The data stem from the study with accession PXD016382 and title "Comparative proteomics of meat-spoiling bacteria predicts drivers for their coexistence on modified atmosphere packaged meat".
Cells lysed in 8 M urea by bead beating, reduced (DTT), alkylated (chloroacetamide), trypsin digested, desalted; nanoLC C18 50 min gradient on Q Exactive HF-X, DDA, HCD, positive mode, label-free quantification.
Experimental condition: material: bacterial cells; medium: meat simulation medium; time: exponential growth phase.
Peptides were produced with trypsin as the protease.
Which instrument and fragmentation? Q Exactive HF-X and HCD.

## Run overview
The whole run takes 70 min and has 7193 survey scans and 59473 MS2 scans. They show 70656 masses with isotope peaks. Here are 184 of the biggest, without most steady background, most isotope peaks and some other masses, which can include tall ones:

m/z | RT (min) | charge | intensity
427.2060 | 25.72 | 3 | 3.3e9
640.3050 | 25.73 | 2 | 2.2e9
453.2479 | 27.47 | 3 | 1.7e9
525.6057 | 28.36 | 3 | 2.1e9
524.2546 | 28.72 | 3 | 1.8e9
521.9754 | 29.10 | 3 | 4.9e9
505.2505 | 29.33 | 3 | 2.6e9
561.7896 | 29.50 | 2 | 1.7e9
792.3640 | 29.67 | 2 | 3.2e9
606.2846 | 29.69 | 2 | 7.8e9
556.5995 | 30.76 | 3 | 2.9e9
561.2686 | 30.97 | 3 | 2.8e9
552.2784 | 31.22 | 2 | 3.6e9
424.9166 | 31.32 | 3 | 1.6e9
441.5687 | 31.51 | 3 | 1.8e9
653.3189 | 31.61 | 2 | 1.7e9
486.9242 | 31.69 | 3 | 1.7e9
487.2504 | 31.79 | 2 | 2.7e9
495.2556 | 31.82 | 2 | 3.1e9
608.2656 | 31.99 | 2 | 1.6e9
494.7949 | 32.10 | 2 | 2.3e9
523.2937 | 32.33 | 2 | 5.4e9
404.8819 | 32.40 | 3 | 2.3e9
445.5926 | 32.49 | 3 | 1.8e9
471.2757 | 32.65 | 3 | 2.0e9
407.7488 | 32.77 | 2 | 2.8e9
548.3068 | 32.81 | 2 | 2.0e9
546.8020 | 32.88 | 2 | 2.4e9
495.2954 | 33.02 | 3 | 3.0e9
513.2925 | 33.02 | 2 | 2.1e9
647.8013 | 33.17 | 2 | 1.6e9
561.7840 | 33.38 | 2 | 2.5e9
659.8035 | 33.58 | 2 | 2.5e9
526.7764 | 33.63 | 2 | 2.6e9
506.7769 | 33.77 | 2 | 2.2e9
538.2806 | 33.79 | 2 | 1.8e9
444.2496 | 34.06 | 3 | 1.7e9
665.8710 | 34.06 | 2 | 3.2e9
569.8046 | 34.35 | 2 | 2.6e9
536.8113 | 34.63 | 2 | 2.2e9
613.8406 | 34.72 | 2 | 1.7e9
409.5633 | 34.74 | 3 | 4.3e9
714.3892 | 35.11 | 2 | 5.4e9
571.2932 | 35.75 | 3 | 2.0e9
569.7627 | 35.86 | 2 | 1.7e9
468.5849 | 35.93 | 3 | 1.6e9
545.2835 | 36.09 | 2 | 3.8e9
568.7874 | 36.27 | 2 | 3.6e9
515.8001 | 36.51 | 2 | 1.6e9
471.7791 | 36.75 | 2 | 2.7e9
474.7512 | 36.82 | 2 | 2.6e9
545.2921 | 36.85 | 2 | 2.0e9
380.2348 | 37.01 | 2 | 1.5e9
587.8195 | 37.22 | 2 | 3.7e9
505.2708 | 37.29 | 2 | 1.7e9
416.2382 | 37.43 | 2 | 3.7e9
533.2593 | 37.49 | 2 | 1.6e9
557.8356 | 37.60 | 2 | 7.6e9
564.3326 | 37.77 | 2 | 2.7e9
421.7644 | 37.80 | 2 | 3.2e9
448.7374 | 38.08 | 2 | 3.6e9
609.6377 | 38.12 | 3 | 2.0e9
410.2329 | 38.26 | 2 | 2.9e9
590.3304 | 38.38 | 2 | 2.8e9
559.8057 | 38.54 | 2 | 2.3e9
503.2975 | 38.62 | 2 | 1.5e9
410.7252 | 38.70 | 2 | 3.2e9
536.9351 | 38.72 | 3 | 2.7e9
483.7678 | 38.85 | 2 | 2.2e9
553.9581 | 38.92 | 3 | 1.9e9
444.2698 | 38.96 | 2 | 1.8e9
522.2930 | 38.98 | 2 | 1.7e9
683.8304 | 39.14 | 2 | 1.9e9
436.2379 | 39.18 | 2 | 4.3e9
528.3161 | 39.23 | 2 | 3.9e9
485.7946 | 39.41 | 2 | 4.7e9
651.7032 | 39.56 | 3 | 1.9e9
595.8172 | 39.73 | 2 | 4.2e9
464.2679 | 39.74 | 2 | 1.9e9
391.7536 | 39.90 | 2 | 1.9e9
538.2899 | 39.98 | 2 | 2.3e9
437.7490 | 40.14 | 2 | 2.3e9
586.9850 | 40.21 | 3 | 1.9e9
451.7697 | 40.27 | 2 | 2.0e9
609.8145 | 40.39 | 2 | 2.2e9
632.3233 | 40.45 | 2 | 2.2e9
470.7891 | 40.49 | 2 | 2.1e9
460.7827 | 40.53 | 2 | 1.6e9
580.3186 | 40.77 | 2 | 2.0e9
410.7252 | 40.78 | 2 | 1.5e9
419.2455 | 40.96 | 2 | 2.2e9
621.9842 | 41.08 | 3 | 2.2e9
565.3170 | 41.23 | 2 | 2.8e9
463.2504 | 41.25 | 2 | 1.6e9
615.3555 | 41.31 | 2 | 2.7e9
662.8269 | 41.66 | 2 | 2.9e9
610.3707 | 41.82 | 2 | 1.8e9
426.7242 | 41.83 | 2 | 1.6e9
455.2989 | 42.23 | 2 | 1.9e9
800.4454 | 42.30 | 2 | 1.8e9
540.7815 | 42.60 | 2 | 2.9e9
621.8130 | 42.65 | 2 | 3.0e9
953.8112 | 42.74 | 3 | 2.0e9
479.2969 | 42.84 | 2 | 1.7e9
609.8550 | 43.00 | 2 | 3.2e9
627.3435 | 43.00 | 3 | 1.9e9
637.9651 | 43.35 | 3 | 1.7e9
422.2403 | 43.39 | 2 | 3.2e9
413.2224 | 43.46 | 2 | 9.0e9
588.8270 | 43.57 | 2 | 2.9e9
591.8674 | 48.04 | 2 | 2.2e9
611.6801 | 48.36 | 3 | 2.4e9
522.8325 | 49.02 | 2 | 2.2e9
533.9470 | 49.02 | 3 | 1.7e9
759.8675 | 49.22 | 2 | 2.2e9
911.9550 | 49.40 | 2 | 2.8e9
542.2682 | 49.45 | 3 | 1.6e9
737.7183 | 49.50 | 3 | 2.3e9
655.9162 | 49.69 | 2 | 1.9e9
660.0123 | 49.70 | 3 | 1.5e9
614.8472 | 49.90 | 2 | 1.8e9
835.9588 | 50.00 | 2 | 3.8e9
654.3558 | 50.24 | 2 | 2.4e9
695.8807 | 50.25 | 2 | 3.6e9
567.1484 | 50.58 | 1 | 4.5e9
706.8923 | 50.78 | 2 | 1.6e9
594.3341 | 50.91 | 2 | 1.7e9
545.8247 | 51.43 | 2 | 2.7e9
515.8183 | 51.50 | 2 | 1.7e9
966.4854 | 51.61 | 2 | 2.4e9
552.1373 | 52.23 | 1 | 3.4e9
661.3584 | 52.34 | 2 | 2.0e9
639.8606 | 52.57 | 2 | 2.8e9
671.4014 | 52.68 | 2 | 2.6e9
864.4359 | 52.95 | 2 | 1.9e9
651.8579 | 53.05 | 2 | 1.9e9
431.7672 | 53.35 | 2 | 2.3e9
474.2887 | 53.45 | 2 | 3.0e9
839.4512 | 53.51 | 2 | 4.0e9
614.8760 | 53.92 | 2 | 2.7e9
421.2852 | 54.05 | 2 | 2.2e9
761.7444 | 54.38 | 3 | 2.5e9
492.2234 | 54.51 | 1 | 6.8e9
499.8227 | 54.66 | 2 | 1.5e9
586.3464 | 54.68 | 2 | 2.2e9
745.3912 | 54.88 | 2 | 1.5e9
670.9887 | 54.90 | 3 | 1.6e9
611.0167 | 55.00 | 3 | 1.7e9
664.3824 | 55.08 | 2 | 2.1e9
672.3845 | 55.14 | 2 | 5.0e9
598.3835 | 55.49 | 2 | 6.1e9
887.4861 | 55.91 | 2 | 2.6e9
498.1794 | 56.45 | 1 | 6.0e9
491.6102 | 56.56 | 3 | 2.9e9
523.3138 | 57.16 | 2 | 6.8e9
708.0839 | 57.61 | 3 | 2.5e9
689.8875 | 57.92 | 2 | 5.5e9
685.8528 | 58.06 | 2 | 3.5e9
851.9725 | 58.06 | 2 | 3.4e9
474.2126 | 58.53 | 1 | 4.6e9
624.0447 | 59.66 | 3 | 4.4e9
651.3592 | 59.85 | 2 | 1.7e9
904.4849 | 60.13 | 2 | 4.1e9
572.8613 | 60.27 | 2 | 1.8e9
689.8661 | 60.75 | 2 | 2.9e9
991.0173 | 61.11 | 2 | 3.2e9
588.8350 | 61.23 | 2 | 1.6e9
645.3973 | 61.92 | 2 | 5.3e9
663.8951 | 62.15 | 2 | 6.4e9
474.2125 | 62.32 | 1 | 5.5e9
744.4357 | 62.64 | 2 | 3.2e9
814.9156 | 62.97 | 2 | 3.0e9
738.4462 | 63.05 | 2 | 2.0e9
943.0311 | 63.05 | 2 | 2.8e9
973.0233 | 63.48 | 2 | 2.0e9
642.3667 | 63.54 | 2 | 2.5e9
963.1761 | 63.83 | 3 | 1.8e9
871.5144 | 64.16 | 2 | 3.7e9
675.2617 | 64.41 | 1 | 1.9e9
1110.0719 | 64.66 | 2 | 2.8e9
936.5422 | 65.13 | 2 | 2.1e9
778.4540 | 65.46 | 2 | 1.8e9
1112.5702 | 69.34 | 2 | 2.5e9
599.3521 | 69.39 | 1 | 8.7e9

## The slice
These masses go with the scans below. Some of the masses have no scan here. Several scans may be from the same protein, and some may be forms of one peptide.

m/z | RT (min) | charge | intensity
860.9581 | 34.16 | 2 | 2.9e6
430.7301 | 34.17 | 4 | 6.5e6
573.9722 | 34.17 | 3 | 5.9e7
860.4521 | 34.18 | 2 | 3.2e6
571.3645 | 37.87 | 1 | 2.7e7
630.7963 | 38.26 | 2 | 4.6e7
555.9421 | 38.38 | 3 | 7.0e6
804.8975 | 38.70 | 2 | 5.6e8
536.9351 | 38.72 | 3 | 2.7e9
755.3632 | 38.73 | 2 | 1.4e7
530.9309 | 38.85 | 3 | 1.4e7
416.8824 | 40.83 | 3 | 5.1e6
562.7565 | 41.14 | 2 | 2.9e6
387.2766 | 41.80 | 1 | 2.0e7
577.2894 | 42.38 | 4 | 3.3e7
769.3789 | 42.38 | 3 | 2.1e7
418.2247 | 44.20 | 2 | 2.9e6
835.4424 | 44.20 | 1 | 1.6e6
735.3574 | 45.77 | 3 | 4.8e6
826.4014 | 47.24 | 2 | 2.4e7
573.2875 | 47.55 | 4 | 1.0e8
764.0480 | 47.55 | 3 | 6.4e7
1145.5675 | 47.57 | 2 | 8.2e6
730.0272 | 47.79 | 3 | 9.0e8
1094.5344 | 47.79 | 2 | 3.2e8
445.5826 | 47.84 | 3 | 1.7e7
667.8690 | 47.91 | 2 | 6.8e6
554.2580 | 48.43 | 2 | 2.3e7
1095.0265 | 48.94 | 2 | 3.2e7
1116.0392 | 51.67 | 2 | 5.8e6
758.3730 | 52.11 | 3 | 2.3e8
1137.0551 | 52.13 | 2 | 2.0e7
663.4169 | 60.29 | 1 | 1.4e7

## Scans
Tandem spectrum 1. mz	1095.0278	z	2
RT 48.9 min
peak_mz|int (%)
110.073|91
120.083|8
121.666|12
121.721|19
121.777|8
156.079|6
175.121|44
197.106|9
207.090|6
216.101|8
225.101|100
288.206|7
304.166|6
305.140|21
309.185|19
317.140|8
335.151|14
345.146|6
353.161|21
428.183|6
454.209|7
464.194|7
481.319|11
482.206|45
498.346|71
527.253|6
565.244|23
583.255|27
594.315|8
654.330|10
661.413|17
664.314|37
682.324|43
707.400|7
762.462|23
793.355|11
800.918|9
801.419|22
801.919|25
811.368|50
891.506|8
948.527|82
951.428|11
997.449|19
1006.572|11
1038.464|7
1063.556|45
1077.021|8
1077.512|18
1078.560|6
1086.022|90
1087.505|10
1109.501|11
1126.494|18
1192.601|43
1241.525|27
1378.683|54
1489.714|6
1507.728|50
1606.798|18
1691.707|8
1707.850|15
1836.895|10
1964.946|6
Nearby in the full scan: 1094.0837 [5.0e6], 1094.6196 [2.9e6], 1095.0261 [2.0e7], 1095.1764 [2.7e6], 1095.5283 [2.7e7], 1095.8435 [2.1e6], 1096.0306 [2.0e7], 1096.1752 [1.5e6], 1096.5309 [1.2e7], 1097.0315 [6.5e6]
Rank 1: HSQETVEWEDGQ[Deamidated]TYPLIR (probable, 90%)
Matched peaks: 225.101 = b2; 110.073 = imm H; 1086.022 = precursor-H2O²⁺; 948.527 = y8; 498.346 = y4; 1378.683 = y11; 811.368 = b7; 1507.728 = y12; 1063.556 = y9; 482.206 = b4; 175.121 = y1; 682.324 = b6; 1192.601 = y10; 664.314 = b6-H2O; 1241.525 = b10; 583.255 = b5; 762.462 = y6; 565.244 = b5-H2O; 353.161 = b3; 997.449 = b8; 1126.494 = b9; 1606.798 = y13; 661.413 = y5; 1707.850 = y14; 335.151 = b3-H2O; 793.355 = b7-H2O; 951.428 = b16²⁺; 481.319 = y4-NH3; 654.330 = a6; 1836.895 = y15; 197.106 = a2; 216.101 = int SQ; 1691.707 = b14; 891.506 = y7; 454.209 = a4; 288.206 = y2; 464.194 = b4-H2O; 345.146 = int SQE; 207.090 = b2-H2O; 1489.714 = y12-H2O; 1964.946 = y16

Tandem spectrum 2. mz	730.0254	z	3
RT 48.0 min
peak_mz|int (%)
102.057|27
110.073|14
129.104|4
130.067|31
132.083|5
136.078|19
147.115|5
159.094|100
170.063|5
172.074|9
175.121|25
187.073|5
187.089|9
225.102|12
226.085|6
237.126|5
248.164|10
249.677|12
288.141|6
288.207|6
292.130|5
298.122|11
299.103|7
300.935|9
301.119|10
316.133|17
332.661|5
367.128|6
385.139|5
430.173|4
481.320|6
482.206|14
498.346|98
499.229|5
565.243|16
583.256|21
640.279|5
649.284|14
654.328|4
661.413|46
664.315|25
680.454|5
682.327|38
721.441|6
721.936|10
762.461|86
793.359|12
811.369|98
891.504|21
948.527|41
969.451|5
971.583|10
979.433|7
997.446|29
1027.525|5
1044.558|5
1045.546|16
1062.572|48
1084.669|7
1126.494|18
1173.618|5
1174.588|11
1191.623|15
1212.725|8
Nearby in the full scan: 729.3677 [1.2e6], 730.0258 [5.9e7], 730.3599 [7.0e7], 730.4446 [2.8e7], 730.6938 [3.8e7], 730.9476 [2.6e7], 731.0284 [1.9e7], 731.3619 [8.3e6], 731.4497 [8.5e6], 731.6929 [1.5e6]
Rank 1: HSQETVEWENGETYPLIR (confident, 99%)
Matched peaks: 159.094 = imm W; 811.369 = b7; 498.346 = y4; 762.461 = y6; 1062.572 = y9; 661.413 = y5; 948.527 = y8; 682.327 = b6; 997.446 = b8; 102.057 = imm E; 664.315 = b6-H2O; 175.121 = y1; 891.504 = y7; 583.256 = b5; 136.078 = imm Y; 1126.494 = b9; 316.133 = int EW; 1045.546 = y9-NH3; 565.243 = b5-H2O; 1191.623 = y10; 110.073 = imm H; 649.284 = b11²⁺; 482.206 = b4; 793.359 = b7-H2O; 249.677 = y4²⁺; 225.102 = b2; 1174.588 = y10-NH3; 298.122 = int EW-H2O; 301.119 = int ENG; 172.074 = int NG; 979.433 = b8-H2O; 481.320 = y4-NH3; 288.207 = y2; 292.130 = b5²⁺; 969.451 = a8; 499.229 = b8²⁺; 187.073 = int GE; 1044.558 = y9-H2O; 332.661 = b6-H2O²⁺; 640.279 = b11-H2O²⁺; 654.328 = a6

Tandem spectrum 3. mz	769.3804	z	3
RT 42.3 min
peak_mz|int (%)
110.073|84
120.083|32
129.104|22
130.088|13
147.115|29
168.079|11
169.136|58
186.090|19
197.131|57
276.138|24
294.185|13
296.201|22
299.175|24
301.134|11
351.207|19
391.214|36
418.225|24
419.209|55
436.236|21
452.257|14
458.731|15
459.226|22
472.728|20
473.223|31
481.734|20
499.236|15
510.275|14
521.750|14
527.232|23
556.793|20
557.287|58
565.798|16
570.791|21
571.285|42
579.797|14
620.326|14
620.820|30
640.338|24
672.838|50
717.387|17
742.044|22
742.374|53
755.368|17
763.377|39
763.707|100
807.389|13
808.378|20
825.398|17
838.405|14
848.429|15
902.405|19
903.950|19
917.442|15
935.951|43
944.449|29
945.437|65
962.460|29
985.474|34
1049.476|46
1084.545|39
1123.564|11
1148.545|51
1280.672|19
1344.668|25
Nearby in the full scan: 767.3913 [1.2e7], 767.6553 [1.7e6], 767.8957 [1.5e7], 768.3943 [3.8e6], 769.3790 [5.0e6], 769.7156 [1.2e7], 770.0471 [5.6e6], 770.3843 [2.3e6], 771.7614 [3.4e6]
Rank 1: QGIHPEYHPVVFM[Oxidation]DSTTGFK (confident, 99%)
Matched peaks: 763.707 = precursor-NH3³⁺; 110.073 = imm H; 945.437 = b8-NH3; 169.136 = int PV-CO; 197.131 = int PV; 419.209 = b4-NH3; 1148.545 = y10; 672.838 = y12²⁺; 1049.476 = y9; 935.951 = y16²⁺; 571.285 = b10-NH3²⁺; 763.377 = precursor-H2O³⁺; 1084.545 = y10-CH4SO; 985.474 = y9-CH4SO; 120.083 = imm F; 473.223 = b8-NH3²⁺; 620.820 = b11-NH3²⁺; 962.460 = b8; 147.115 = y1; 944.449 = b8-H2O; 1344.668 = y12; 418.225 = b4-H2O; 299.175 = b3; 640.338 = y6; 527.232 = int HPEY; 296.201 = int PVV; 129.104 = y1-H2O; 436.236 = b4; 570.791 = b10-H2O²⁺; 481.734 = b8²⁺; 472.728 = b8-H2O²⁺; 808.378 = b7-NH3; 186.090 = b2; 1280.672 = y12-CH4SO; 351.207 = y3; 902.405 = y8; 903.950 = y16-CH4SO²⁺; 755.368 = y7; 825.398 = b7; 620.326 = b11-H2O²⁺; 838.405 = y8-CH4SO; 579.797 = b10²⁺; 521.750 = b9-NH3²⁺; 452.257 = y4; 807.389 = b7-H2O; 130.088 = y1-NH3; 294.185 = y2; 168.079 = b2-H2O; 301.134 = int YH

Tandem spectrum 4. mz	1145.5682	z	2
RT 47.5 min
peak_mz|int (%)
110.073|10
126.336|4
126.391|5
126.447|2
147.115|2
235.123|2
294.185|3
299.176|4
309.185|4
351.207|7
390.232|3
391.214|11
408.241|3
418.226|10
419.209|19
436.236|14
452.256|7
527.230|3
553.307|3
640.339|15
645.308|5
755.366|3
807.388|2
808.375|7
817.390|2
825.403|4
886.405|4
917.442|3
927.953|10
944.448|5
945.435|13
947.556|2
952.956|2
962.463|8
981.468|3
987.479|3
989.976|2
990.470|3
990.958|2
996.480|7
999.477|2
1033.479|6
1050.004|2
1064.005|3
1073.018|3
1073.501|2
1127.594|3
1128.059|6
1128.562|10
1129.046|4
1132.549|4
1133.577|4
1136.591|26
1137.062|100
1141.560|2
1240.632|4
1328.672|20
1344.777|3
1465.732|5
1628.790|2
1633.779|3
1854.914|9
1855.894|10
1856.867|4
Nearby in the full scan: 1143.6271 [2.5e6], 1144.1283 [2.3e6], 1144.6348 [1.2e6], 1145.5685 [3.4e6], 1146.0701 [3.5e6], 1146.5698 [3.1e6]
Relative to scan 3, this peptide measures about 16.00 Da lighter. The peaks in common include that scan's b7, b8, y1, y2, y3, y4, y6 and y7. Shifted by that mass, divided by the ion's charge: that scan's y8 to 886.405, y9 to 1033.479, y10 to 1132.549, y12 to 1328.672, y16²⁺ to 927.953.
Rank 1: QGIHPEYHPVVFMDSTTGFK (confident, 99%)
Matched peaks: 1137.062 = precursor-NH3²⁺; 1328.672 = y12; 419.209 = b4-NH3; 640.339 = y6; 436.236 = b4; 945.435 = b8-NH3; 927.953 = y16²⁺; 418.226 = b4-H2O; 110.073 = imm H; 962.463 = b8; 351.207 = y3; 996.480 = y17²⁺; 808.375 = b7-NH3; 452.256 = y4; 1033.479 = y9; 645.308 = b6-NH3; 944.448 = b8-H2O; 1465.732 = y13; 1240.632 = b11-NH3; 299.176 = b3; 1132.549 = y10; 825.403 = b7; 886.405 = y8; 1633.779 = b14-NH3; 755.366 = y7; 1073.018 = y19-NH3²⁺; 527.230 = int HPEY; 990.470 = b18-NH3²⁺; 408.241 = a4; 1064.005 = b19-NH3²⁺; 553.307 = y5; 987.479 = y17-H2O²⁺; 294.185 = y2; 1628.790 = y14; 147.115 = y1; 1141.560 = b10-NH3; 807.388 = b7-H2O; 817.390 = b14-NH3²⁺; 989.976 = b18-H2O²⁺; 235.123 = int HP

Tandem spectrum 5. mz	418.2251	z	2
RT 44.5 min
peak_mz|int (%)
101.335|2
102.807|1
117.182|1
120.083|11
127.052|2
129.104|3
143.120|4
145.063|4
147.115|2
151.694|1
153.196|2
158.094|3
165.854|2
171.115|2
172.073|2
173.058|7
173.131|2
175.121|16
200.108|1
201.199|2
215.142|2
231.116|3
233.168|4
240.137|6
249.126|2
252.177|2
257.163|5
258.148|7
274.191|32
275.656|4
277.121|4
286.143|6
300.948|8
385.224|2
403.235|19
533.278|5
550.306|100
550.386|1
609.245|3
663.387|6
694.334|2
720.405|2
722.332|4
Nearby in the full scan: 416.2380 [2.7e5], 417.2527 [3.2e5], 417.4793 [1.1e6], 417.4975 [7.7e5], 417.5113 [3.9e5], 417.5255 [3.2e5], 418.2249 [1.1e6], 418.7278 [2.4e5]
Rank 1: DGIFEVR (confident, 99%)
Matched peaks: 550.306 = y4; 274.191 = y2; 403.235 = y3; 175.121 = y1; 120.083 = imm F; 258.148 = a3; 173.058 = b2; 286.143 = b3; 663.387 = y5; 257.163 = y2-NH3; 533.278 = y4-NH3; 145.063 = a2; 277.121 = int FE; 143.120 = int GI-CO; 275.656 = y4²⁺; 158.094 = y1-NH3; 385.224 = y3-H2O; 249.126 = int FE-CO; 171.115 = int GI

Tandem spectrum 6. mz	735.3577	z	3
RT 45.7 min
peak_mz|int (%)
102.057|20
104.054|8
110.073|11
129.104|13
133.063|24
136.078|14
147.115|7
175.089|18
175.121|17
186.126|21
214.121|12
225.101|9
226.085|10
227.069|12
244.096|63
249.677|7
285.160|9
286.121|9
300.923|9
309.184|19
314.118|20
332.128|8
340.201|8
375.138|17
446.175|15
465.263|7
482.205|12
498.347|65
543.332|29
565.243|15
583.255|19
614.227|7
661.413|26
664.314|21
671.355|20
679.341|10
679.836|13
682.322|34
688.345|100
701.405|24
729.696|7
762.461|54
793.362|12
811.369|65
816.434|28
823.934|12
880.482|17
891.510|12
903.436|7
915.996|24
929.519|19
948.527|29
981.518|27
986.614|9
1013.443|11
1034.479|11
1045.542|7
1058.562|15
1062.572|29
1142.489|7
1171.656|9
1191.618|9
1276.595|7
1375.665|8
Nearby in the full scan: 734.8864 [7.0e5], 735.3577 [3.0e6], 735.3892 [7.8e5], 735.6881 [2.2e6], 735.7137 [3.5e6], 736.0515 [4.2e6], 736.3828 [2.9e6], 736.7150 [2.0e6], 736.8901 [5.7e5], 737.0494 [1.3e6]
Against scan 2, the neutral mass is about 16.00 Da heavier. The peaks in common include that scan's y4, y4²⁺, y5, y6, y7, y8, y9 and y10. Shifted by that mass: scan 2's b8 to 1013.443, b9 to 1142.489.
Rank 1: HSQETVEW[Oxidation]ENGETYPLIR (probable, 90%)
Matched peaks: 688.345 = y11-H2O²⁺; 498.347 = y4; 811.369 = b7; 244.096 = int EN; 762.461 = y6; 682.322 = b6; 948.527 = y8; 1062.572 = y9; 661.413 = y5; 664.314 = b6-H2O; 314.118 = int EW[Oxidation]-H2O; 102.057 = imm E; 583.255 = b5; 175.121 = y1; 565.243 = b5-H2O; 446.175 = int W[Oxidation]EN; 136.078 = imm Y; 793.362 = b7-H2O; 482.205 = b4; 891.510 = y7; 1013.443 = b8; 110.073 = imm H; 226.085 = int EN-H2O; 225.101 = b2; 1191.618 = y10; 332.128 = int EW[Oxidation]; 1142.489 = b9; 1045.542 = y9-NH3; 249.677 = y4²⁺

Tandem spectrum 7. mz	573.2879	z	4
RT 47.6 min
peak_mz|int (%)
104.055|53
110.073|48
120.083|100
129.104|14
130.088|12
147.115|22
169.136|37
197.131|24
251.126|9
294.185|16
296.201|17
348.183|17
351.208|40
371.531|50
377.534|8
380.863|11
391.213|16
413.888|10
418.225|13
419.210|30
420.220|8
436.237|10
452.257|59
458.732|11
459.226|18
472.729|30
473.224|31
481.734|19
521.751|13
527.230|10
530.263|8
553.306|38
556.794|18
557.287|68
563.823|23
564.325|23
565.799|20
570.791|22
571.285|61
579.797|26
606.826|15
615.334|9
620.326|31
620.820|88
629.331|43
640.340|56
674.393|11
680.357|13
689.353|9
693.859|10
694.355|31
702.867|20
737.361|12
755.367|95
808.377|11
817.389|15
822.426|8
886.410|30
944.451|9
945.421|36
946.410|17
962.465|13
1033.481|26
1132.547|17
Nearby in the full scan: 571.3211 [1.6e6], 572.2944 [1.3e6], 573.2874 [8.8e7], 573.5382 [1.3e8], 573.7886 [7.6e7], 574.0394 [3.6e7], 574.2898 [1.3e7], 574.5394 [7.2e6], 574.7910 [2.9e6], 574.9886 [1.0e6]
Same neutral mass as scan 4, in a different charge state and at about the same time. Shared peaks include scan 4's y3, y4, y5, y6, y7, y8, y9 and y10.
Rank 1: QGIHPEYHPVVFMDSTTGFK (confident, 99%)
Matched peaks: 120.083 = imm F; 755.367 = y7; 620.820 = b11-NH3²⁺; 571.285 = b10-NH3²⁺; 452.257 = y4; 640.340 = y6; 104.055 = imm M; 110.073 = imm H; 629.331 = b11²⁺; 351.208 = y3; 553.306 = y5; 169.136 = int PV-CO; 620.326 = b11-H2O²⁺; 694.355 = b12-NH3²⁺; 473.224 = b8-NH3²⁺; 419.210 = b4-NH3; 472.729 = b8-H2O²⁺; 886.410 = y8; 1033.481 = y9; 579.797 = b10²⁺; 197.131 = int PV; 147.115 = y1; 570.791 = b10-H2O²⁺; 702.867 = b12²⁺; 481.734 = b8²⁺; 1132.547 = y10; 296.201 = int PVV; 294.185 = y2; 817.389 = b14-NH3²⁺; 129.104 = y1-H2O; 962.465 = b8; 418.225 = b4-H2O; 521.751 = b9-NH3²⁺; 737.361 = y7-H2O; 130.088 = y1-NH3; 808.377 = b7-NH3; 527.230 = int HPEY; 693.859 = b12-H2O²⁺; 436.237 = b4; 944.451 = b8-H2O; 530.263 = b9²⁺

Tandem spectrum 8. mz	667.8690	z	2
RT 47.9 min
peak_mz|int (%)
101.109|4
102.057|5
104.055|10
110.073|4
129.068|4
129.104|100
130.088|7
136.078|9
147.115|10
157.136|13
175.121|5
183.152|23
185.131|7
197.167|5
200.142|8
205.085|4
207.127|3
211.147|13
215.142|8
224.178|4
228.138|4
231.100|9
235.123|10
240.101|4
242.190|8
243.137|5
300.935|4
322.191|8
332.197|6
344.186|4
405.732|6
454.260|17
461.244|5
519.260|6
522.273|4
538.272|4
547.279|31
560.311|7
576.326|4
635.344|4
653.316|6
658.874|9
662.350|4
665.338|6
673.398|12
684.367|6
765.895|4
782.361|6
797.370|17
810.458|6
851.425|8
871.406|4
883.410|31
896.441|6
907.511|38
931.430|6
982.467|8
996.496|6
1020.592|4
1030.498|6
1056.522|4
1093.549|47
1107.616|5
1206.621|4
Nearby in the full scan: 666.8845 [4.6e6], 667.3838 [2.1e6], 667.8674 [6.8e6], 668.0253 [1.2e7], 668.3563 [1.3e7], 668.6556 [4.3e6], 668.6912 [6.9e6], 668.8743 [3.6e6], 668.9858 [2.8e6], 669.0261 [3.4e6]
Rank 1: KLPITEMAEFR (confident, 99%)
Matched peaks: 1093.549 = y9; 547.279 = y9²⁺; 883.410 = y7; 104.055 = imm M; 242.190 = b2; 322.191 = y2; 782.361 = y6; 996.496 = y8; 653.316 = y5; 102.057 = imm E; 175.121 = y1; 538.272 = y9-H2O²⁺; 224.178 = b2-H2O; 344.186 = int ITE; 101.109 = a1; 522.273 = y4
Probably mixed in: KTEIYSEMLPHLVEGQK, 3+, precursor 668.02. Ions: 147.115 = y1; 332.197 = y3; 461.244 = y4; 560.311 = y5; 635.344 = b5; 673.398 = y6; 810.458 = y7; 851.425 = b7; 907.511 = y8; 982.467 = b8; 1020.592 = y9

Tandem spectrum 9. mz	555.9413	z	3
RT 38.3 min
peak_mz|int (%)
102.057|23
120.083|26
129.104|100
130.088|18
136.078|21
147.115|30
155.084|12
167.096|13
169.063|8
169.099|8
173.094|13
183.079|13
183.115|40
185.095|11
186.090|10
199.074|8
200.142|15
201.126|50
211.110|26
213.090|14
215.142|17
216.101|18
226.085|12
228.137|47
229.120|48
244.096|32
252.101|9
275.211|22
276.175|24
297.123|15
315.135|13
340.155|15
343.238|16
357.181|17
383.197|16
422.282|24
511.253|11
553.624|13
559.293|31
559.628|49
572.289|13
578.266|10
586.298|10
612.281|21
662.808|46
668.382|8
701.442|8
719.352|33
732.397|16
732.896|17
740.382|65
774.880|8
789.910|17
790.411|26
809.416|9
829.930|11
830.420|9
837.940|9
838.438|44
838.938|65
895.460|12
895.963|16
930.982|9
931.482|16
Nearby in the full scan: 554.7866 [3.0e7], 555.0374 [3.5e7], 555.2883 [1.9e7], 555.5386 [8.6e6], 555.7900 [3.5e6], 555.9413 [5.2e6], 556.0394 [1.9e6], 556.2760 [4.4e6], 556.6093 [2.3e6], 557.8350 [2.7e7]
Rank 1: VEITSDSH[Carbamidomethyl]PFYTGR (possible, 40%)
Matched peaks: 740.382 = y6; 201.126 = a2; 229.120 = b2; 662.808 = y11²⁺; 719.352 = y12²⁺; 211.110 = b2-H2O; 120.083 = imm F; 102.057 = imm E; 136.078 = imm Y; 612.281 = y10²⁺; 511.253 = y8²⁺

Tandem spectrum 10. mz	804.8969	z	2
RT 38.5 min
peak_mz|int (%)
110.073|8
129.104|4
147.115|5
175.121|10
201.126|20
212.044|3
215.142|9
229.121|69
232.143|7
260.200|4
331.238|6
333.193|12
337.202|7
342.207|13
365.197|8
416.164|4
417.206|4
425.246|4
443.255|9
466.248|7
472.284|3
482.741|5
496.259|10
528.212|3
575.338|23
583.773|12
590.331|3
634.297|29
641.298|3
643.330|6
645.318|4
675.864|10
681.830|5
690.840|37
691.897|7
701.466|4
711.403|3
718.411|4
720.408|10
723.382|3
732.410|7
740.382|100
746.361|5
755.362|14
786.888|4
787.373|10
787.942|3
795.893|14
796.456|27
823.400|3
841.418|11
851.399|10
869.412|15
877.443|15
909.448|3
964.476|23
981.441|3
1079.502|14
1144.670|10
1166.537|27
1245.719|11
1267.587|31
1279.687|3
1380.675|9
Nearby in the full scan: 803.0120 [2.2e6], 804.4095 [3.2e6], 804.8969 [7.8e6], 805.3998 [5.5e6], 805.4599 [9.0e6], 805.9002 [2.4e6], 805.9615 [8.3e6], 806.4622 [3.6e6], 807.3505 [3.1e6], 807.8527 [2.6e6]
Rank 1: VEITSDSHPFYTGR (confident, 99%)
Matched peaks: 740.382 = y6; 229.121 = b2; 690.840 = y12²⁺; 1267.587 = y11; 634.297 = y11²⁺; 1166.537 = y10; 964.476 = y8; 201.126 = a2; 877.443 = y7; 869.412 = b8; 1079.502 = y9; 755.362 = y13²⁺; 795.893 = precursor-H2O²⁺; 342.207 = b3; 333.193 = y3; 583.773 = y10²⁺; 841.418 = a8; 175.121 = y1; 496.259 = y4; 851.399 = b8-H2O; 1380.675 = y12; 443.255 = b4; 215.142 = int IT; 110.073 = imm H; 232.143 = y2; 643.330 = y5; 681.830 = y12-H2O²⁺; 746.361 = y13-H2O²⁺; 482.741 = y8²⁺; 645.318 = b6; 417.206 = int ITSD; 425.246 = b4-H2O
Probably mixed in: GLGHTGGTIDKLEAIK, 2+, precursor 805.46. Ions: 147.115 = y1; 260.200 = y2; 331.238 = y3; 365.197 = b4; 466.248 = b5; 701.466 = y6; 1144.670 = y11; 1245.719 = y12; 1279.687 = b13

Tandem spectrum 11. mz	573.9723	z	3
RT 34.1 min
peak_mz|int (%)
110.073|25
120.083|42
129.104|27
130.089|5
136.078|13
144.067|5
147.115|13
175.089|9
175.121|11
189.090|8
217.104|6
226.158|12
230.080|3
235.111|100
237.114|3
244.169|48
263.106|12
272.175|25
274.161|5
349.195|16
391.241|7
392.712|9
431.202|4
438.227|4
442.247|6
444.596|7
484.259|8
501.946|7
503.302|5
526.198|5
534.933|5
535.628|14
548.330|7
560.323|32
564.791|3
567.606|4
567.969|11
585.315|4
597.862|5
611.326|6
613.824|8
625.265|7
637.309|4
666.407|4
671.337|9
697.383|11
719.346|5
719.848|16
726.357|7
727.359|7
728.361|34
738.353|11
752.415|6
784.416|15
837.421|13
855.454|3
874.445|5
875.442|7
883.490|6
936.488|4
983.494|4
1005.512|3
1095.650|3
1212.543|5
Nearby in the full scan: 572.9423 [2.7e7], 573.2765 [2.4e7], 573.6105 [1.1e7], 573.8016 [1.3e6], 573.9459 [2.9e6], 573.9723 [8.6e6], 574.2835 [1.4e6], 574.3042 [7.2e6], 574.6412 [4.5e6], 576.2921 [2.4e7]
Rank 1: DTGDHVLVVSHGNTIR (confident, 99%)
Matched peaks: 560.323 = y5; 110.073 = imm H; 349.195 = y6²⁺; 784.416 = y7; 535.628 = y15³⁺; 837.421 = b8; 175.121 = y1; 567.969 = precursor-H2O³⁺; 738.353 = b7; 697.383 = y6; 392.712 = y7²⁺; 189.090 = a2; 501.946 = y14³⁺; 625.265 = b6; 548.330 = y10²⁺; 883.490 = y8; 442.247 = y8²⁺; 752.415 = y14²⁺; 597.862 = y11²⁺; 526.198 = b5; 503.302 = y4; 936.488 = b9; 1005.512 = b10-H2O; 1095.650 = y10

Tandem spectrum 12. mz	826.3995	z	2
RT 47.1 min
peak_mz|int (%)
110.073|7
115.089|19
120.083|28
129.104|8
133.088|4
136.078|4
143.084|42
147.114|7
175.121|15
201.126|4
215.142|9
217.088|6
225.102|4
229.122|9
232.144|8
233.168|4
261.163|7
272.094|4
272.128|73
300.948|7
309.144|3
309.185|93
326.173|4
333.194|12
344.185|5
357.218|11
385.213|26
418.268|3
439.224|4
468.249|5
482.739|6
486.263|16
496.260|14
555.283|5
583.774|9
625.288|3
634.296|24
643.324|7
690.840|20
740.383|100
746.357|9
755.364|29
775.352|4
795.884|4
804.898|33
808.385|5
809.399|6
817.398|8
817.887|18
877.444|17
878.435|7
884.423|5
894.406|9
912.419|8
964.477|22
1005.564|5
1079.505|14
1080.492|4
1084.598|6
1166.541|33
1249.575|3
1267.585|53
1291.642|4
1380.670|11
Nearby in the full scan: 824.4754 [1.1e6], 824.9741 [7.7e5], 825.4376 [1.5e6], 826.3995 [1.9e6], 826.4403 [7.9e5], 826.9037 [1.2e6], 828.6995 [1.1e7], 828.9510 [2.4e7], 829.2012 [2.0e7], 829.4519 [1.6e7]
Relative to scan 10, this peptide measures about 43.01 Da heavier. Recurring here: that scan's y9, y10, y10²⁺, y11, y11²⁺, y12, y12²⁺ and y13²⁺. Moved by the same mass: that scan's b2 to 272.128, b3 to 385.213, b4 to 486.263, b8 to 912.419.
Rank 1: [Carbamyl]-VEITSDSHPFYTGR (probable, 85%)
Matched peaks: 740.383 = y6; 272.128 = b2; 1267.585 = y11; 143.084 = b1; 1166.541 = y10; 755.364 = y13²⁺; 120.083 = imm F; 385.213 = b3; 634.296 = y11²⁺; 964.477 = y8; 690.840 = y12²⁺; 115.089 = a1; 817.887 = precursor-NH3²⁺; 877.444 = y7; 486.263 = b4; 175.121 = y1; 496.260 = y4; 1079.505 = y9; 333.194 = y3; 357.218 = a3; 1380.670 = y12; 894.406 = b8-H2O; 215.142 = int IT; 583.774 = y10²⁺; 746.357 = y13-H2O²⁺; 232.144 = y2; 912.419 = b8; 817.398 = precursor-H2O²⁺; 110.073 = imm H; 643.324 = y5; 482.739 = y8²⁺; 555.283 = b5-H2O; 468.249 = b4-H2O; 344.185 = int EIT; 884.423 = a8; 439.224 = y7²⁺; 775.352 = b7; 225.102 = int SH; 326.173 = int EIT-H2O; 136.078 = imm Y; 625.288 = y11-H2O²⁺; 1249.575 = y11-H2O

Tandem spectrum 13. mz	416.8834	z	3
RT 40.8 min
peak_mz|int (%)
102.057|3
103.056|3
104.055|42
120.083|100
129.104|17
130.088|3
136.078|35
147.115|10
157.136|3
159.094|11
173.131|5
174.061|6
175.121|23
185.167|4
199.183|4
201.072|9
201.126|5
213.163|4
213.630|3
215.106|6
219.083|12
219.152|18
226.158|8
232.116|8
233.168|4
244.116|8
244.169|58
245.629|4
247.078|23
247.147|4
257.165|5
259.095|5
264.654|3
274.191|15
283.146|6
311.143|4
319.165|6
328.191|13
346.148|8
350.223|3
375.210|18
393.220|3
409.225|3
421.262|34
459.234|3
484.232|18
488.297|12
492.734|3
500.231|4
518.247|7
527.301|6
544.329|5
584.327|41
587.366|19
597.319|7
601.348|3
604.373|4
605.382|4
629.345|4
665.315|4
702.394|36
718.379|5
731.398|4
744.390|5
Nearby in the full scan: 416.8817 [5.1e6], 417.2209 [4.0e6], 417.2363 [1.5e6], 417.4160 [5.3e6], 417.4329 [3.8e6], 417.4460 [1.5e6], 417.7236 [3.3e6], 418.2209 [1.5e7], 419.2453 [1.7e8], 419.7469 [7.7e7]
Rank 1: AKGC[Carbamidomethyl]TFYFVR (confident, 99%)
Matched peaks: 120.083 = imm F; 584.327 = y4; 136.078 = imm Y; 421.262 = y3; 175.121 = y1; 274.191 = y2; 518.247 = b5; 257.165 = b3; 665.315 = b6; 731.398 = y5; 500.231 = b5-H2O
Probably mixed in: MDVIMPK, 2+, precursor 417.22. Ions: 147.115 = y1; 244.169 = y2; 247.078 = b2; 346.148 = b3; 375.210 = y3; 459.234 = b4; 488.297 = y4; 587.366 = y5; 702.394 = y6

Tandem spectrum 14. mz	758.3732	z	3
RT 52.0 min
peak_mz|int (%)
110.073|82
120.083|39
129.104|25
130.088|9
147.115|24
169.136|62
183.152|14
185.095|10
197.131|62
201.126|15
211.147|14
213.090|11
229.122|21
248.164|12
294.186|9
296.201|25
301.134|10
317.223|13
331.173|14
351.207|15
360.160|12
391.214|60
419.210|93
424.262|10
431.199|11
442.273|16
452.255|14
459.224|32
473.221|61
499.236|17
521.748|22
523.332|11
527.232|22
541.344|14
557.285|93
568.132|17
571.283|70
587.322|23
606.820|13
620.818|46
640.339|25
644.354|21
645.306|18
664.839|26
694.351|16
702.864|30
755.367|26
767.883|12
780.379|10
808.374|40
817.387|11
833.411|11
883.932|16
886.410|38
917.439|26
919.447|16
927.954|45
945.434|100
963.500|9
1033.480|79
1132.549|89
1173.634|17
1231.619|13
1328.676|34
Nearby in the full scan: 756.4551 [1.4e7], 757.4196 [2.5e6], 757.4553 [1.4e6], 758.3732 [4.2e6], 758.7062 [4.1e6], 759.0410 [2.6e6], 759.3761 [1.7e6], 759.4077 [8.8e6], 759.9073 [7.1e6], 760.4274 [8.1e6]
Relative to scan 4, the neutral mass is about 17.02 Da lighter. The peaks in common include scan 4's y4, y6, y7, y8, y9, y10, y12 and y16²⁺. Moved by the same mass: that scan's b4 to 419.210, b7 to 808.374, b8 to 945.434.
Rank 1: [Gln->pyro-Glu]-QGIHPEYHPVVFMDSTTGFK (confident, 99%)
Matched peaks: 945.434 = b8; 419.210 = b4; 1132.549 = y10; 110.073 = imm H; 1033.480 = y9; 571.283 = b10²⁺; 169.136 = int PV-CO; 197.131 = int PV; 473.221 = b8²⁺; 391.214 = a4; 620.818 = b11²⁺; 927.954 = y16²⁺; 808.374 = b7; 120.083 = imm F; 886.410 = y8; 1328.676 = y12; 917.439 = a8; 755.367 = y7; 664.839 = y12²⁺; 296.201 = int PVV; 640.339 = y6; 129.104 = y1-H2O; 147.115 = y1; 527.232 = int HPEY; 521.748 = b9²⁺; 645.306 = b6; 499.236 = b5-NH3; 694.351 = b12²⁺; 919.447 = y16-NH3²⁺; 351.207 = y3; 452.255 = y4; 1231.619 = y11; 817.387 = b14²⁺; 780.379 = a7; 301.134 = int YH; 294.186 = y2; 130.088 = y1-NH3

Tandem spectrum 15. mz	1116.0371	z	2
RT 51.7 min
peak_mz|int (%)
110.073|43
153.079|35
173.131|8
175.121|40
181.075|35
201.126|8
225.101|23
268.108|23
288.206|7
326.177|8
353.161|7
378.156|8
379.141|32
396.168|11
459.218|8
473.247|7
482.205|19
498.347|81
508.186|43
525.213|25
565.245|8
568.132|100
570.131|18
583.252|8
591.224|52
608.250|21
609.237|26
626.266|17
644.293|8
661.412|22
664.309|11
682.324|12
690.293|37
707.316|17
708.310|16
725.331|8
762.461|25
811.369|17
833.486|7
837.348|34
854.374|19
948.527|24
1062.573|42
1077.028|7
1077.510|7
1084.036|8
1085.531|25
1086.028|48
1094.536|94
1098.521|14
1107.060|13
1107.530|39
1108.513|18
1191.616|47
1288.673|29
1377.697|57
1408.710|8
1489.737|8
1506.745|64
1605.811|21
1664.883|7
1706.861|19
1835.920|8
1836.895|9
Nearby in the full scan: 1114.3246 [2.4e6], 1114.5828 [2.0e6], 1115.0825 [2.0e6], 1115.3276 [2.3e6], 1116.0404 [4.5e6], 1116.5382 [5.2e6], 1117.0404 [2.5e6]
Against scan 2, this peptide measures about 43.01 Da heavier. Shared peaks include scan 2's y1, y2, y4, y5, y6, y8, y9 and y10. Shifted by that mass: scan 2's b2 to 268.108, b4 to 525.213, b5 to 626.266, b6 to 725.331, b7 to 854.374.
Rank 1: [Carbamyl]-HSQETVEWENGETYPLIR (probable, 90%)
Matched peaks: 498.347 = y4; 1506.745 = y12; 1377.697 = y11; 1191.616 = y10; 508.186 = b4-NH3; 110.073 = imm H; 1062.573 = y9; 175.121 = y1; 1107.530 = precursor-NH3²⁺; 181.075 = b1; 153.079 = a1; 837.348 = b7-NH3; 379.141 = b3-NH3; 609.237 = b5-NH3; 525.213 = b4; 762.461 = y6; 948.527 = y8; 268.108 = b2; 661.412 = y5; 608.250 = b5-H2O; 1605.811 = y13; 854.374 = b7; 1706.861 = y14; 626.266 = b5; 707.316 = b6-H2O; 708.310 = b6-NH3; 396.168 = b3; 725.331 = b6; 378.156 = b3-H2O; 459.218 = int ETVE; 1835.920 = y15; 201.126 = int TV; 173.131 = int TV-CO; 288.206 = y2

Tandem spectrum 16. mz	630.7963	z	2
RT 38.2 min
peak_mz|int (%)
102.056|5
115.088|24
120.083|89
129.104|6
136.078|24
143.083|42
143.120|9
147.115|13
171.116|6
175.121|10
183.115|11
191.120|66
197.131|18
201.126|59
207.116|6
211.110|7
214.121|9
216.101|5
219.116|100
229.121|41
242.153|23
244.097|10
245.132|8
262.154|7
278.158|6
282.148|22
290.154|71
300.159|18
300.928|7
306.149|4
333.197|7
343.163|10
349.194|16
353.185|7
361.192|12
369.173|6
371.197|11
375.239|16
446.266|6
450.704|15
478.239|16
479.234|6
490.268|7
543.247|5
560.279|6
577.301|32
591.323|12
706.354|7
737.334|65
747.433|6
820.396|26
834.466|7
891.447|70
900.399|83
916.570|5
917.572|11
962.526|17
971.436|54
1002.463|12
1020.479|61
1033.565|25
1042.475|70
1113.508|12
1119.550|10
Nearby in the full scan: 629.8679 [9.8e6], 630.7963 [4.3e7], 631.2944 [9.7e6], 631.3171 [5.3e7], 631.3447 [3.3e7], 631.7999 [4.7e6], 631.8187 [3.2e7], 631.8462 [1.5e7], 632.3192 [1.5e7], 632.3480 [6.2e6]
Rank 1: FAAAYC[Carbamidomethyl]SDLSR (confident, 99%)
Matched peaks: 219.116 = b2; 120.083 = imm F; 900.399 = y7; 290.154 = b3; 1042.475 = y9; 191.120 = a2; 737.334 = y6; 201.126 = int LS; 971.436 = y8; 229.121 = int DL; 577.301 = y5; 136.078 = imm Y; 375.239 = y3; 450.704 = y7²⁺; 1113.508 = y10; 361.192 = b4; 183.115 = int LS-H2O; 175.121 = y1; 214.121 = int AAA; 333.197 = a4; 262.154 = y2; 490.268 = y4; 560.279 = y5-NH3; 369.173 = y6²⁺; 306.149 = int AAY
Probably mixed in: AAVEANDIEAMK, 2+, precursor 631.32. Ions: 143.083 = b2; 147.115 = y1; 242.153 = b3; 278.158 = y2; 349.194 = y3; 371.197 = b4; 478.239 = y4; 591.323 = y5; 706.354 = y6; 820.396 = y7; 1020.479 = y9; 1119.550 = y10

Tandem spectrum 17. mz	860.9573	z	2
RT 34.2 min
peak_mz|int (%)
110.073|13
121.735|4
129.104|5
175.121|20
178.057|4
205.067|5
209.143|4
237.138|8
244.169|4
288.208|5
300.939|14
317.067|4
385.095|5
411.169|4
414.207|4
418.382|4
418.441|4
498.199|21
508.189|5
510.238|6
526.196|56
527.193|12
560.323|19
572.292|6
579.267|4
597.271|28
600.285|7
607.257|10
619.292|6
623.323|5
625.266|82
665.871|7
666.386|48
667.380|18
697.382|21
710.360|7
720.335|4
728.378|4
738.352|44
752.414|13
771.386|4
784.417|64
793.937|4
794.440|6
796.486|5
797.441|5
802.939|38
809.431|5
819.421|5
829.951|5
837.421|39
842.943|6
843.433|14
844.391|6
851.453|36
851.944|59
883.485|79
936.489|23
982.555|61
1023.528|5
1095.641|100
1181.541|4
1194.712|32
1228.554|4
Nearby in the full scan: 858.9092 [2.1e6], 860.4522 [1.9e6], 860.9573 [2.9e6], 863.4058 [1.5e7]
Rank 1: DTGDHVLVVSHGNTIR picked at isotope +1 (confident, 99%)
Matched peaks: 1095.641 = y10; 625.266 = b6; 883.485 = y8; 784.417 = y7; 982.555 = y9; 851.944 = precursor-NH3²⁺; 526.196 = b5; 666.386 = y12²⁺; 738.352 = b7; 837.421 = b8; 802.939 = y15²⁺; 851.453 = precursor-H2O²⁺; 1194.712 = y11; 597.271 = a6; 936.489 = b9; 697.382 = y6; 498.199 = a5; 175.121 = y1; 560.323 = y5; 110.073 = imm H; 752.414 = y14²⁺; 607.257 = b6-H2O; 237.138 = int HV; 710.360 = a7; 794.440 = y15-H2O²⁺ 13C; 1023.528 = b10; 288.208 = y2; 809.431 = a8; 508.189 = b5-H2O; 411.169 = int TGDH; 209.143 = int HV-CO; 720.335 = b7-H2O; 793.937 = y15-H2O²⁺

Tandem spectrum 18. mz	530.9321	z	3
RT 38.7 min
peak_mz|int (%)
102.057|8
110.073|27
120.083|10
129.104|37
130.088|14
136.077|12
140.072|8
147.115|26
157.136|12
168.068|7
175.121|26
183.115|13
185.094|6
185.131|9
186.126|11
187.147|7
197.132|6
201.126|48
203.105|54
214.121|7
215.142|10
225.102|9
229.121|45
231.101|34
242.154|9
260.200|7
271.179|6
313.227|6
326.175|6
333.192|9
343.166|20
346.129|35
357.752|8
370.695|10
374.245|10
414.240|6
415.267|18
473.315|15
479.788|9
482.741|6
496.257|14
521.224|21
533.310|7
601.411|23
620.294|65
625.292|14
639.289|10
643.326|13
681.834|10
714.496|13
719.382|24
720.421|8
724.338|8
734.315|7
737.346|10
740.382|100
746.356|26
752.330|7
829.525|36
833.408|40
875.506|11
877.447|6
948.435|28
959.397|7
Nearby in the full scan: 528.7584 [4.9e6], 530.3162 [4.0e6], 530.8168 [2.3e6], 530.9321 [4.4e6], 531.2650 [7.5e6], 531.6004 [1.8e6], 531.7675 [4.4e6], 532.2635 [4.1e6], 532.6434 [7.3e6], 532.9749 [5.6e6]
Rank 1: VEITSD[Dehydrated]SHPFYTGR (unlikely, 30%); else VEIT[Dehydrated]SDSHPFYTGR (unlikely, 30%); else VEITS[Dehydrated]DSHPFYTGR (unlikely, 25%)
The site of the modification is ambiguous.
Matched peaks (best match): 740.382 = y6; 201.126 = a2; 229.121 = b2; 110.073 = imm H; 175.121 = y1; 746.356 = y13²⁺; 625.292 = y11²⁺; 496.257 = y4; 643.326 = y5; 136.077 = imm Y; 370.695 = y6²⁺; 681.834 = y12²⁺; 737.346 = y13-H2O²⁺; 120.083 = imm F; 333.192 = y3; 102.057 = imm E; 877.447 = y7; 482.741 = y8²⁺

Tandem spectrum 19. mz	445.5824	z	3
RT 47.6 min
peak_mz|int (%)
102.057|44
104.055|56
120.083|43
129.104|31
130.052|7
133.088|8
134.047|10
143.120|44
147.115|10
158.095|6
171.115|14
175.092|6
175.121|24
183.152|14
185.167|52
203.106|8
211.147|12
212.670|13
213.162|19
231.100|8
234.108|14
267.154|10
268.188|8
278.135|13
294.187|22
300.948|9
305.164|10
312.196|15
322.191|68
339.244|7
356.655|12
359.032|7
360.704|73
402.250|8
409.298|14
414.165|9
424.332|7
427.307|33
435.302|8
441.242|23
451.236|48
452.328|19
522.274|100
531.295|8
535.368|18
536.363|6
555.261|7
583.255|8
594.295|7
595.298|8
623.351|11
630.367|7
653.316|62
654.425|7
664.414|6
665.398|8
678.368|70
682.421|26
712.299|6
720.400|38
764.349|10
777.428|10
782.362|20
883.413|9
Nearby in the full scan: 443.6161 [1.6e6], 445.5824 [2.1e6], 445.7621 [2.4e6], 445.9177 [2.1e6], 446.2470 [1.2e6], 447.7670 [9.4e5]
The same neutral mass as scan 8, at another charge and at about the same time. Recurring here: that scan's y1, y2, y4, y5, y6 and y7.
Rank 1: KLPITEMAEFR (confident, 99%)
Matched peaks: 522.274 = y4; 322.191 = y2; 653.316 = y5; 104.055 = imm M; 451.236 = y3; 102.057 = imm E; 120.083 = imm F; 682.421 = b6; 175.121 = y1; 441.242 = int PITE; 294.187 = int PIT-H2O; 782.362 = y6; 452.328 = b4; 535.368 = b5-H2O; 312.196 = int PIT; 183.152 = int LP-CO; 211.147 = int LP; 305.164 = y2-NH3; 764.349 = y6-H2O; 883.413 = y7; 268.188 = b5-H2O²⁺; 435.302 = b4-NH3; 203.106 = int TE-CO; 665.398 = b6-NH3; 231.100 = int TE; 654.425 = a6; 424.332 = a4; 339.244 = b3; 664.414 = b6-H2O; 158.095 = y1-NH3

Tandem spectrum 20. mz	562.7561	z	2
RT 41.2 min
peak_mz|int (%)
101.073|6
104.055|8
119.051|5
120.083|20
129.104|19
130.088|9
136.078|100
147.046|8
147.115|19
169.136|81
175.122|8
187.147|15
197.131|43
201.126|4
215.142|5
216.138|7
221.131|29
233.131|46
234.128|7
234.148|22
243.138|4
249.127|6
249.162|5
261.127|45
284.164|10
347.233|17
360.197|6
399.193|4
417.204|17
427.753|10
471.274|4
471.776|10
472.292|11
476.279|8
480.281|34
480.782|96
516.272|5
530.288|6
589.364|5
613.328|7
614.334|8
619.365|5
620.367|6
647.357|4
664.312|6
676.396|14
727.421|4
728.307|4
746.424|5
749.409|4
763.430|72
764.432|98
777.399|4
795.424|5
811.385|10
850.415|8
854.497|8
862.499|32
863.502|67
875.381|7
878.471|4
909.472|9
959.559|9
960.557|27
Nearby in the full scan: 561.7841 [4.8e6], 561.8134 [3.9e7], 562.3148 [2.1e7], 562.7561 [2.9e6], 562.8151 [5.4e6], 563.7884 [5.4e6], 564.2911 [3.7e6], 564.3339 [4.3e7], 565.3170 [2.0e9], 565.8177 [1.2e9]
Rank 1: no confident match

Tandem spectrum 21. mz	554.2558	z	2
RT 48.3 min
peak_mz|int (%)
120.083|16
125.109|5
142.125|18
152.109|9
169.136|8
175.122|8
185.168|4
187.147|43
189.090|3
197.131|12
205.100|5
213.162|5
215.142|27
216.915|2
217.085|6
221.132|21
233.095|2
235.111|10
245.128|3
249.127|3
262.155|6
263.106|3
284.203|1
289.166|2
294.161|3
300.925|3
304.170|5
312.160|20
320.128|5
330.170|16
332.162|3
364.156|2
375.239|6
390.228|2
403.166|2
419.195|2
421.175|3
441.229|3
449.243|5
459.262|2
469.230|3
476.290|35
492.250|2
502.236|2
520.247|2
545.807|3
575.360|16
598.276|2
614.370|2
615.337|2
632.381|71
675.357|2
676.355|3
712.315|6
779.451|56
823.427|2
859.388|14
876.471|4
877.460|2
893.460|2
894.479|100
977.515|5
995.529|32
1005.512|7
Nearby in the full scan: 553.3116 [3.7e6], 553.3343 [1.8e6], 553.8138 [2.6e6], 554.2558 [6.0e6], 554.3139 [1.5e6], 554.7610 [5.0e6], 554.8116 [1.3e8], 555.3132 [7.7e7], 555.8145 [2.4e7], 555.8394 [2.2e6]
Rank 1: TFFNEYMR (probable, 90%)
Matched peaks: 221.132 = a2; 120.083 = imm F; 859.388 = y6; 175.122 = y1; 712.315 = y5; 249.127 = b2; 469.230 = y3; 598.276 = y4
Probably mixed in: LTDFGVTLSR, 2+, precursor 554.81. Ions: 215.142 = b2; 262.155 = y2; 330.170 = b3; 375.239 = y3; 476.290 = y4; 575.360 = y5; 632.381 = y6; 779.451 = y7; 894.479 = y8; 995.529 = y9

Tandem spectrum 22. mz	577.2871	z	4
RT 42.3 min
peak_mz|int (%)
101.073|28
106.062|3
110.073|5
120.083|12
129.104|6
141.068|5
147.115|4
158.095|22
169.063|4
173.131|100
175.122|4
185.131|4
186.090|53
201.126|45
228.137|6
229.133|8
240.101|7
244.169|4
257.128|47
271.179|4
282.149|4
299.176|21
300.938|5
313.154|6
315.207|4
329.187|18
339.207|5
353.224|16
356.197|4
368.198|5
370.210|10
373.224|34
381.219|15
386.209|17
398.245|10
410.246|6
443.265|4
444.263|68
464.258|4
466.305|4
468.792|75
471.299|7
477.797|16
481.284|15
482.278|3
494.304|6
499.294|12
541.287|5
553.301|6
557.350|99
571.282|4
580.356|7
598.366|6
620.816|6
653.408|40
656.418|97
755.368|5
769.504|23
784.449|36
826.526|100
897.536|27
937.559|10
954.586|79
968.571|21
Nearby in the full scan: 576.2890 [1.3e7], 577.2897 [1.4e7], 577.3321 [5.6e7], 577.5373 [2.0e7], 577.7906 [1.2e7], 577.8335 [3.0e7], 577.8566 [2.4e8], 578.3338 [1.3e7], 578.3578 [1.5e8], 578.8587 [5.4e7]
The same neutral mass as scan 3, in a different charge state and at about the same time. Recurring here: scan 3's b2, b3, y1 and y7.
Rank 1: QGIHPEYHPVVFM[Oxidation]DSTTGFK (probable, 90%)
Matched peaks: 186.090 = b2; 101.073 = a1; 158.095 = a2; 299.176 = b3; 120.083 = imm F; 553.301 = y5; 620.816 = b11-NH3²⁺; 129.104 = y1-H2O; 110.073 = imm H; 755.368 = y7; 147.115 = y1; 271.179 = a3; 282.149 = b3-NH3; 571.282 = b10-NH3²⁺; 169.063 = b2-NH3
Probably mixed in: TVQGLVIAPTR, 2+, precursor 577.86. Ions: 175.122 = y1; 201.126 = b2; 329.187 = b3; 373.224 = y3; 386.209 = b4; 444.263 = y4; 499.294 = b5; 557.350 = y5; 598.366 = b6; 656.418 = y6; 769.504 = y7; 826.526 = y8; 954.586 = y9

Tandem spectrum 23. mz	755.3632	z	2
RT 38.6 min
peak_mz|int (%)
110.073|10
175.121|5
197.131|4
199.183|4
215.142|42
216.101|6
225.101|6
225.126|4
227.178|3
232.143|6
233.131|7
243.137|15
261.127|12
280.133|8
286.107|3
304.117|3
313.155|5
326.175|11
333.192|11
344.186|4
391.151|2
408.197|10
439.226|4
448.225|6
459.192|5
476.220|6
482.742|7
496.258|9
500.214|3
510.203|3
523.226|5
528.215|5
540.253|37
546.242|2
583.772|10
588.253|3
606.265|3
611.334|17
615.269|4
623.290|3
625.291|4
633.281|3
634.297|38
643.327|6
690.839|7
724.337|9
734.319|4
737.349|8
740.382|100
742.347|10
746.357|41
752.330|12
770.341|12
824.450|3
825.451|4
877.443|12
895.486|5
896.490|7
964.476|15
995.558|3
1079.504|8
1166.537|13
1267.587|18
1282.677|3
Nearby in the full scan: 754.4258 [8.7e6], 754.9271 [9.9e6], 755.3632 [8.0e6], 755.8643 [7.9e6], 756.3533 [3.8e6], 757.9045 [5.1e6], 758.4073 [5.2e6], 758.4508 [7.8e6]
Relative to scan 10, this peptide measures about 99.07 Da lighter. The two peak together, so the shorter may have broken off the longer in the ion source. Shared peaks include scan 10's y8, y8²⁺, y9, y10, y10²⁺, y11, y11²⁺ and y12²⁺. Shifted by that mass: scan 10's b3 to 243.137 (b2 here), b4 to 344.186 (b3 here), b6 to 546.242 (b5 here), b8 to 770.341 (b7 here).
Rank 1: EITSDSHPFYTGR (confident, 99%)
Matched peaks: 740.382 = y6; 215.142 = a2; 746.357 = precursor-H2O²⁺; 634.297 = y11²⁺; 540.253 = y9²⁺; 1267.587 = y11; 964.476 = y8; 243.137 = b2; 1166.537 = y10; 877.443 = y7; 770.341 = b7; 752.330 = b7-H2O; 326.175 = b3-H2O; 333.192 = y3; 583.772 = y10²⁺; 408.197 = int PFY; 742.347 = a7; 110.073 = imm H; 496.258 = y4; 1079.504 = y9; 482.742 = y8²⁺; 690.839 = y12²⁺; 643.327 = y5; 232.143 = y2; 225.101 = int SH; 175.121 = y1; 439.226 = y7²⁺; 225.126 = b2-H2O; 625.291 = y11-H2O²⁺; 615.269 = b6-H2O; 344.186 = b3; 304.117 = int TSD; 633.281 = b6; 286.107 = int TSD-H2O; 546.242 = b5; 391.151 = int TSDS

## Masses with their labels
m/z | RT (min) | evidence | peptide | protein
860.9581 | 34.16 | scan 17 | DTGDHVLVVSHGNTIR picked at isotope +1 | Histidine phosphatase family protein (A0A2R7ZZ04)
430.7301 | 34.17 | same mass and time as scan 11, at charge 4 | DTGDHVLVVSHGNTIR | Histidine phosphatase family protein (A0A2R7ZZ04)
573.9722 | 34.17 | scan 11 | DTGDHVLVVSHGNTIR | Histidine phosphatase family protein (A0A2R7ZZ04)
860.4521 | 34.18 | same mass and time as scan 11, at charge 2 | DTGDHVLVVSHGNTIR | Histidine phosphatase family protein (A0A2R7ZZ04)
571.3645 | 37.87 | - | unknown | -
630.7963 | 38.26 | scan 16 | FAAAYC[Carbamidomethyl]SDLSR | Histidine phosphatase family protein (A0A2R7ZZ04)
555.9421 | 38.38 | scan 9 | VEITSDSH[Carbamidomethyl]PFYTGR (only a guess) | rpmE2, if the peptide is right
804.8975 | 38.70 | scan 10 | VEITSDSHPFYTGR | rpmE2
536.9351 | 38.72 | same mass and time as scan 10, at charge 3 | VEITSDSHPFYTGR | rpmE2
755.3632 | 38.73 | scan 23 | EITSDSHPFYTGR | rpmE2
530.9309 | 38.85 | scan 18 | VEITSD[Dehydrated]SHPFYTGR (site uncertain) | rpmE2
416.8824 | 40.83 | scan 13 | AKGC[Carbamidomethyl]TFYFVR | Histidine phosphatase family protein (A0A2R7ZZ04)
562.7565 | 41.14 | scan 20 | unknown | -
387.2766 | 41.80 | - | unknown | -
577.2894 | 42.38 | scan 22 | QGIHPEYHPVVFM[Oxidation]DSTTGFK | rpmE2
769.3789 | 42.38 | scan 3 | QGIHPEYHPVVFM[Oxidation]DSTTGFK | rpmE2
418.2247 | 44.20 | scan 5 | DGIFEVR | Histidine phosphatase family protein (A0A2R7ZZ04)
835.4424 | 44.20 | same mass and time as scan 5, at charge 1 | DGIFEVR | Histidine phosphatase family protein (A0A2R7ZZ04)
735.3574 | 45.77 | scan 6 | HSQETVEW[Oxidation]ENGETYPLIR | rpmE2
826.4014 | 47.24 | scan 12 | [Carbamyl]-VEITSDSHPFYTGR | rpmE2
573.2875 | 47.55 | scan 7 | QGIHPEYHPVVFMDSTTGFK | rpmE2
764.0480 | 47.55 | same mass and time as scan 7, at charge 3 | QGIHPEYHPVVFMDSTTGFK | rpmE2
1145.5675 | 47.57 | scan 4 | QGIHPEYHPVVFMDSTTGFK | rpmE2
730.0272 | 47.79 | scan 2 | HSQETVEWENGETYPLIR | rpmE2
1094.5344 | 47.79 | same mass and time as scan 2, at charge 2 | HSQETVEWENGETYPLIR | rpmE2
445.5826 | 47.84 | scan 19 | KLPITEMAEFR | Histidine phosphatase family protein (A0A2R7ZZ04)
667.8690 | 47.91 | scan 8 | KLPITEMAEFR | Histidine phosphatase family protein (A0A2R7ZZ04)
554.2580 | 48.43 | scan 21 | TFFNEYMR | Histidine phosphatase family protein (A0A2R7ZZ04)
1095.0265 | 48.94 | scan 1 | HSQETVEWEDGQ[Deamidated]TYPLIR | a variant or close relative of rpmE2
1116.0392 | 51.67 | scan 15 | [Carbamyl]-HSQETVEWENGETYPLIR | rpmE2
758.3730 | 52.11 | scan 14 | [Gln->pyro-Glu]-QGIHPEYHPVVFMDSTTGFK | rpmE2
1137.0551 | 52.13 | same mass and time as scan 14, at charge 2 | [Gln->pyro-Glu]-QGIHPEYHPVVFMDSTTGFK | rpmE2
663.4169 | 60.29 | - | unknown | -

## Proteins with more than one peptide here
- Scans 1, 2, 3, 4, 6, 7, 10, 12, 14, 15, 18, 22 and 23: 5 peptides of Large ribosomal subunit protein bL31B (rpmE2, A0A2R7ZVL2) or of its close relatives. Scan 9 may belong here too.
- Scans 5, 8, 11, 13, 16, 17, 19 and 21: 6 peptides of Histidine phosphatase family protein (CKN69_00770, A0A2R7ZZ04). These scans cover residues 2-11, 15-22, 34-40, 51-61, 78-88 and 164-179 of its 222 residues.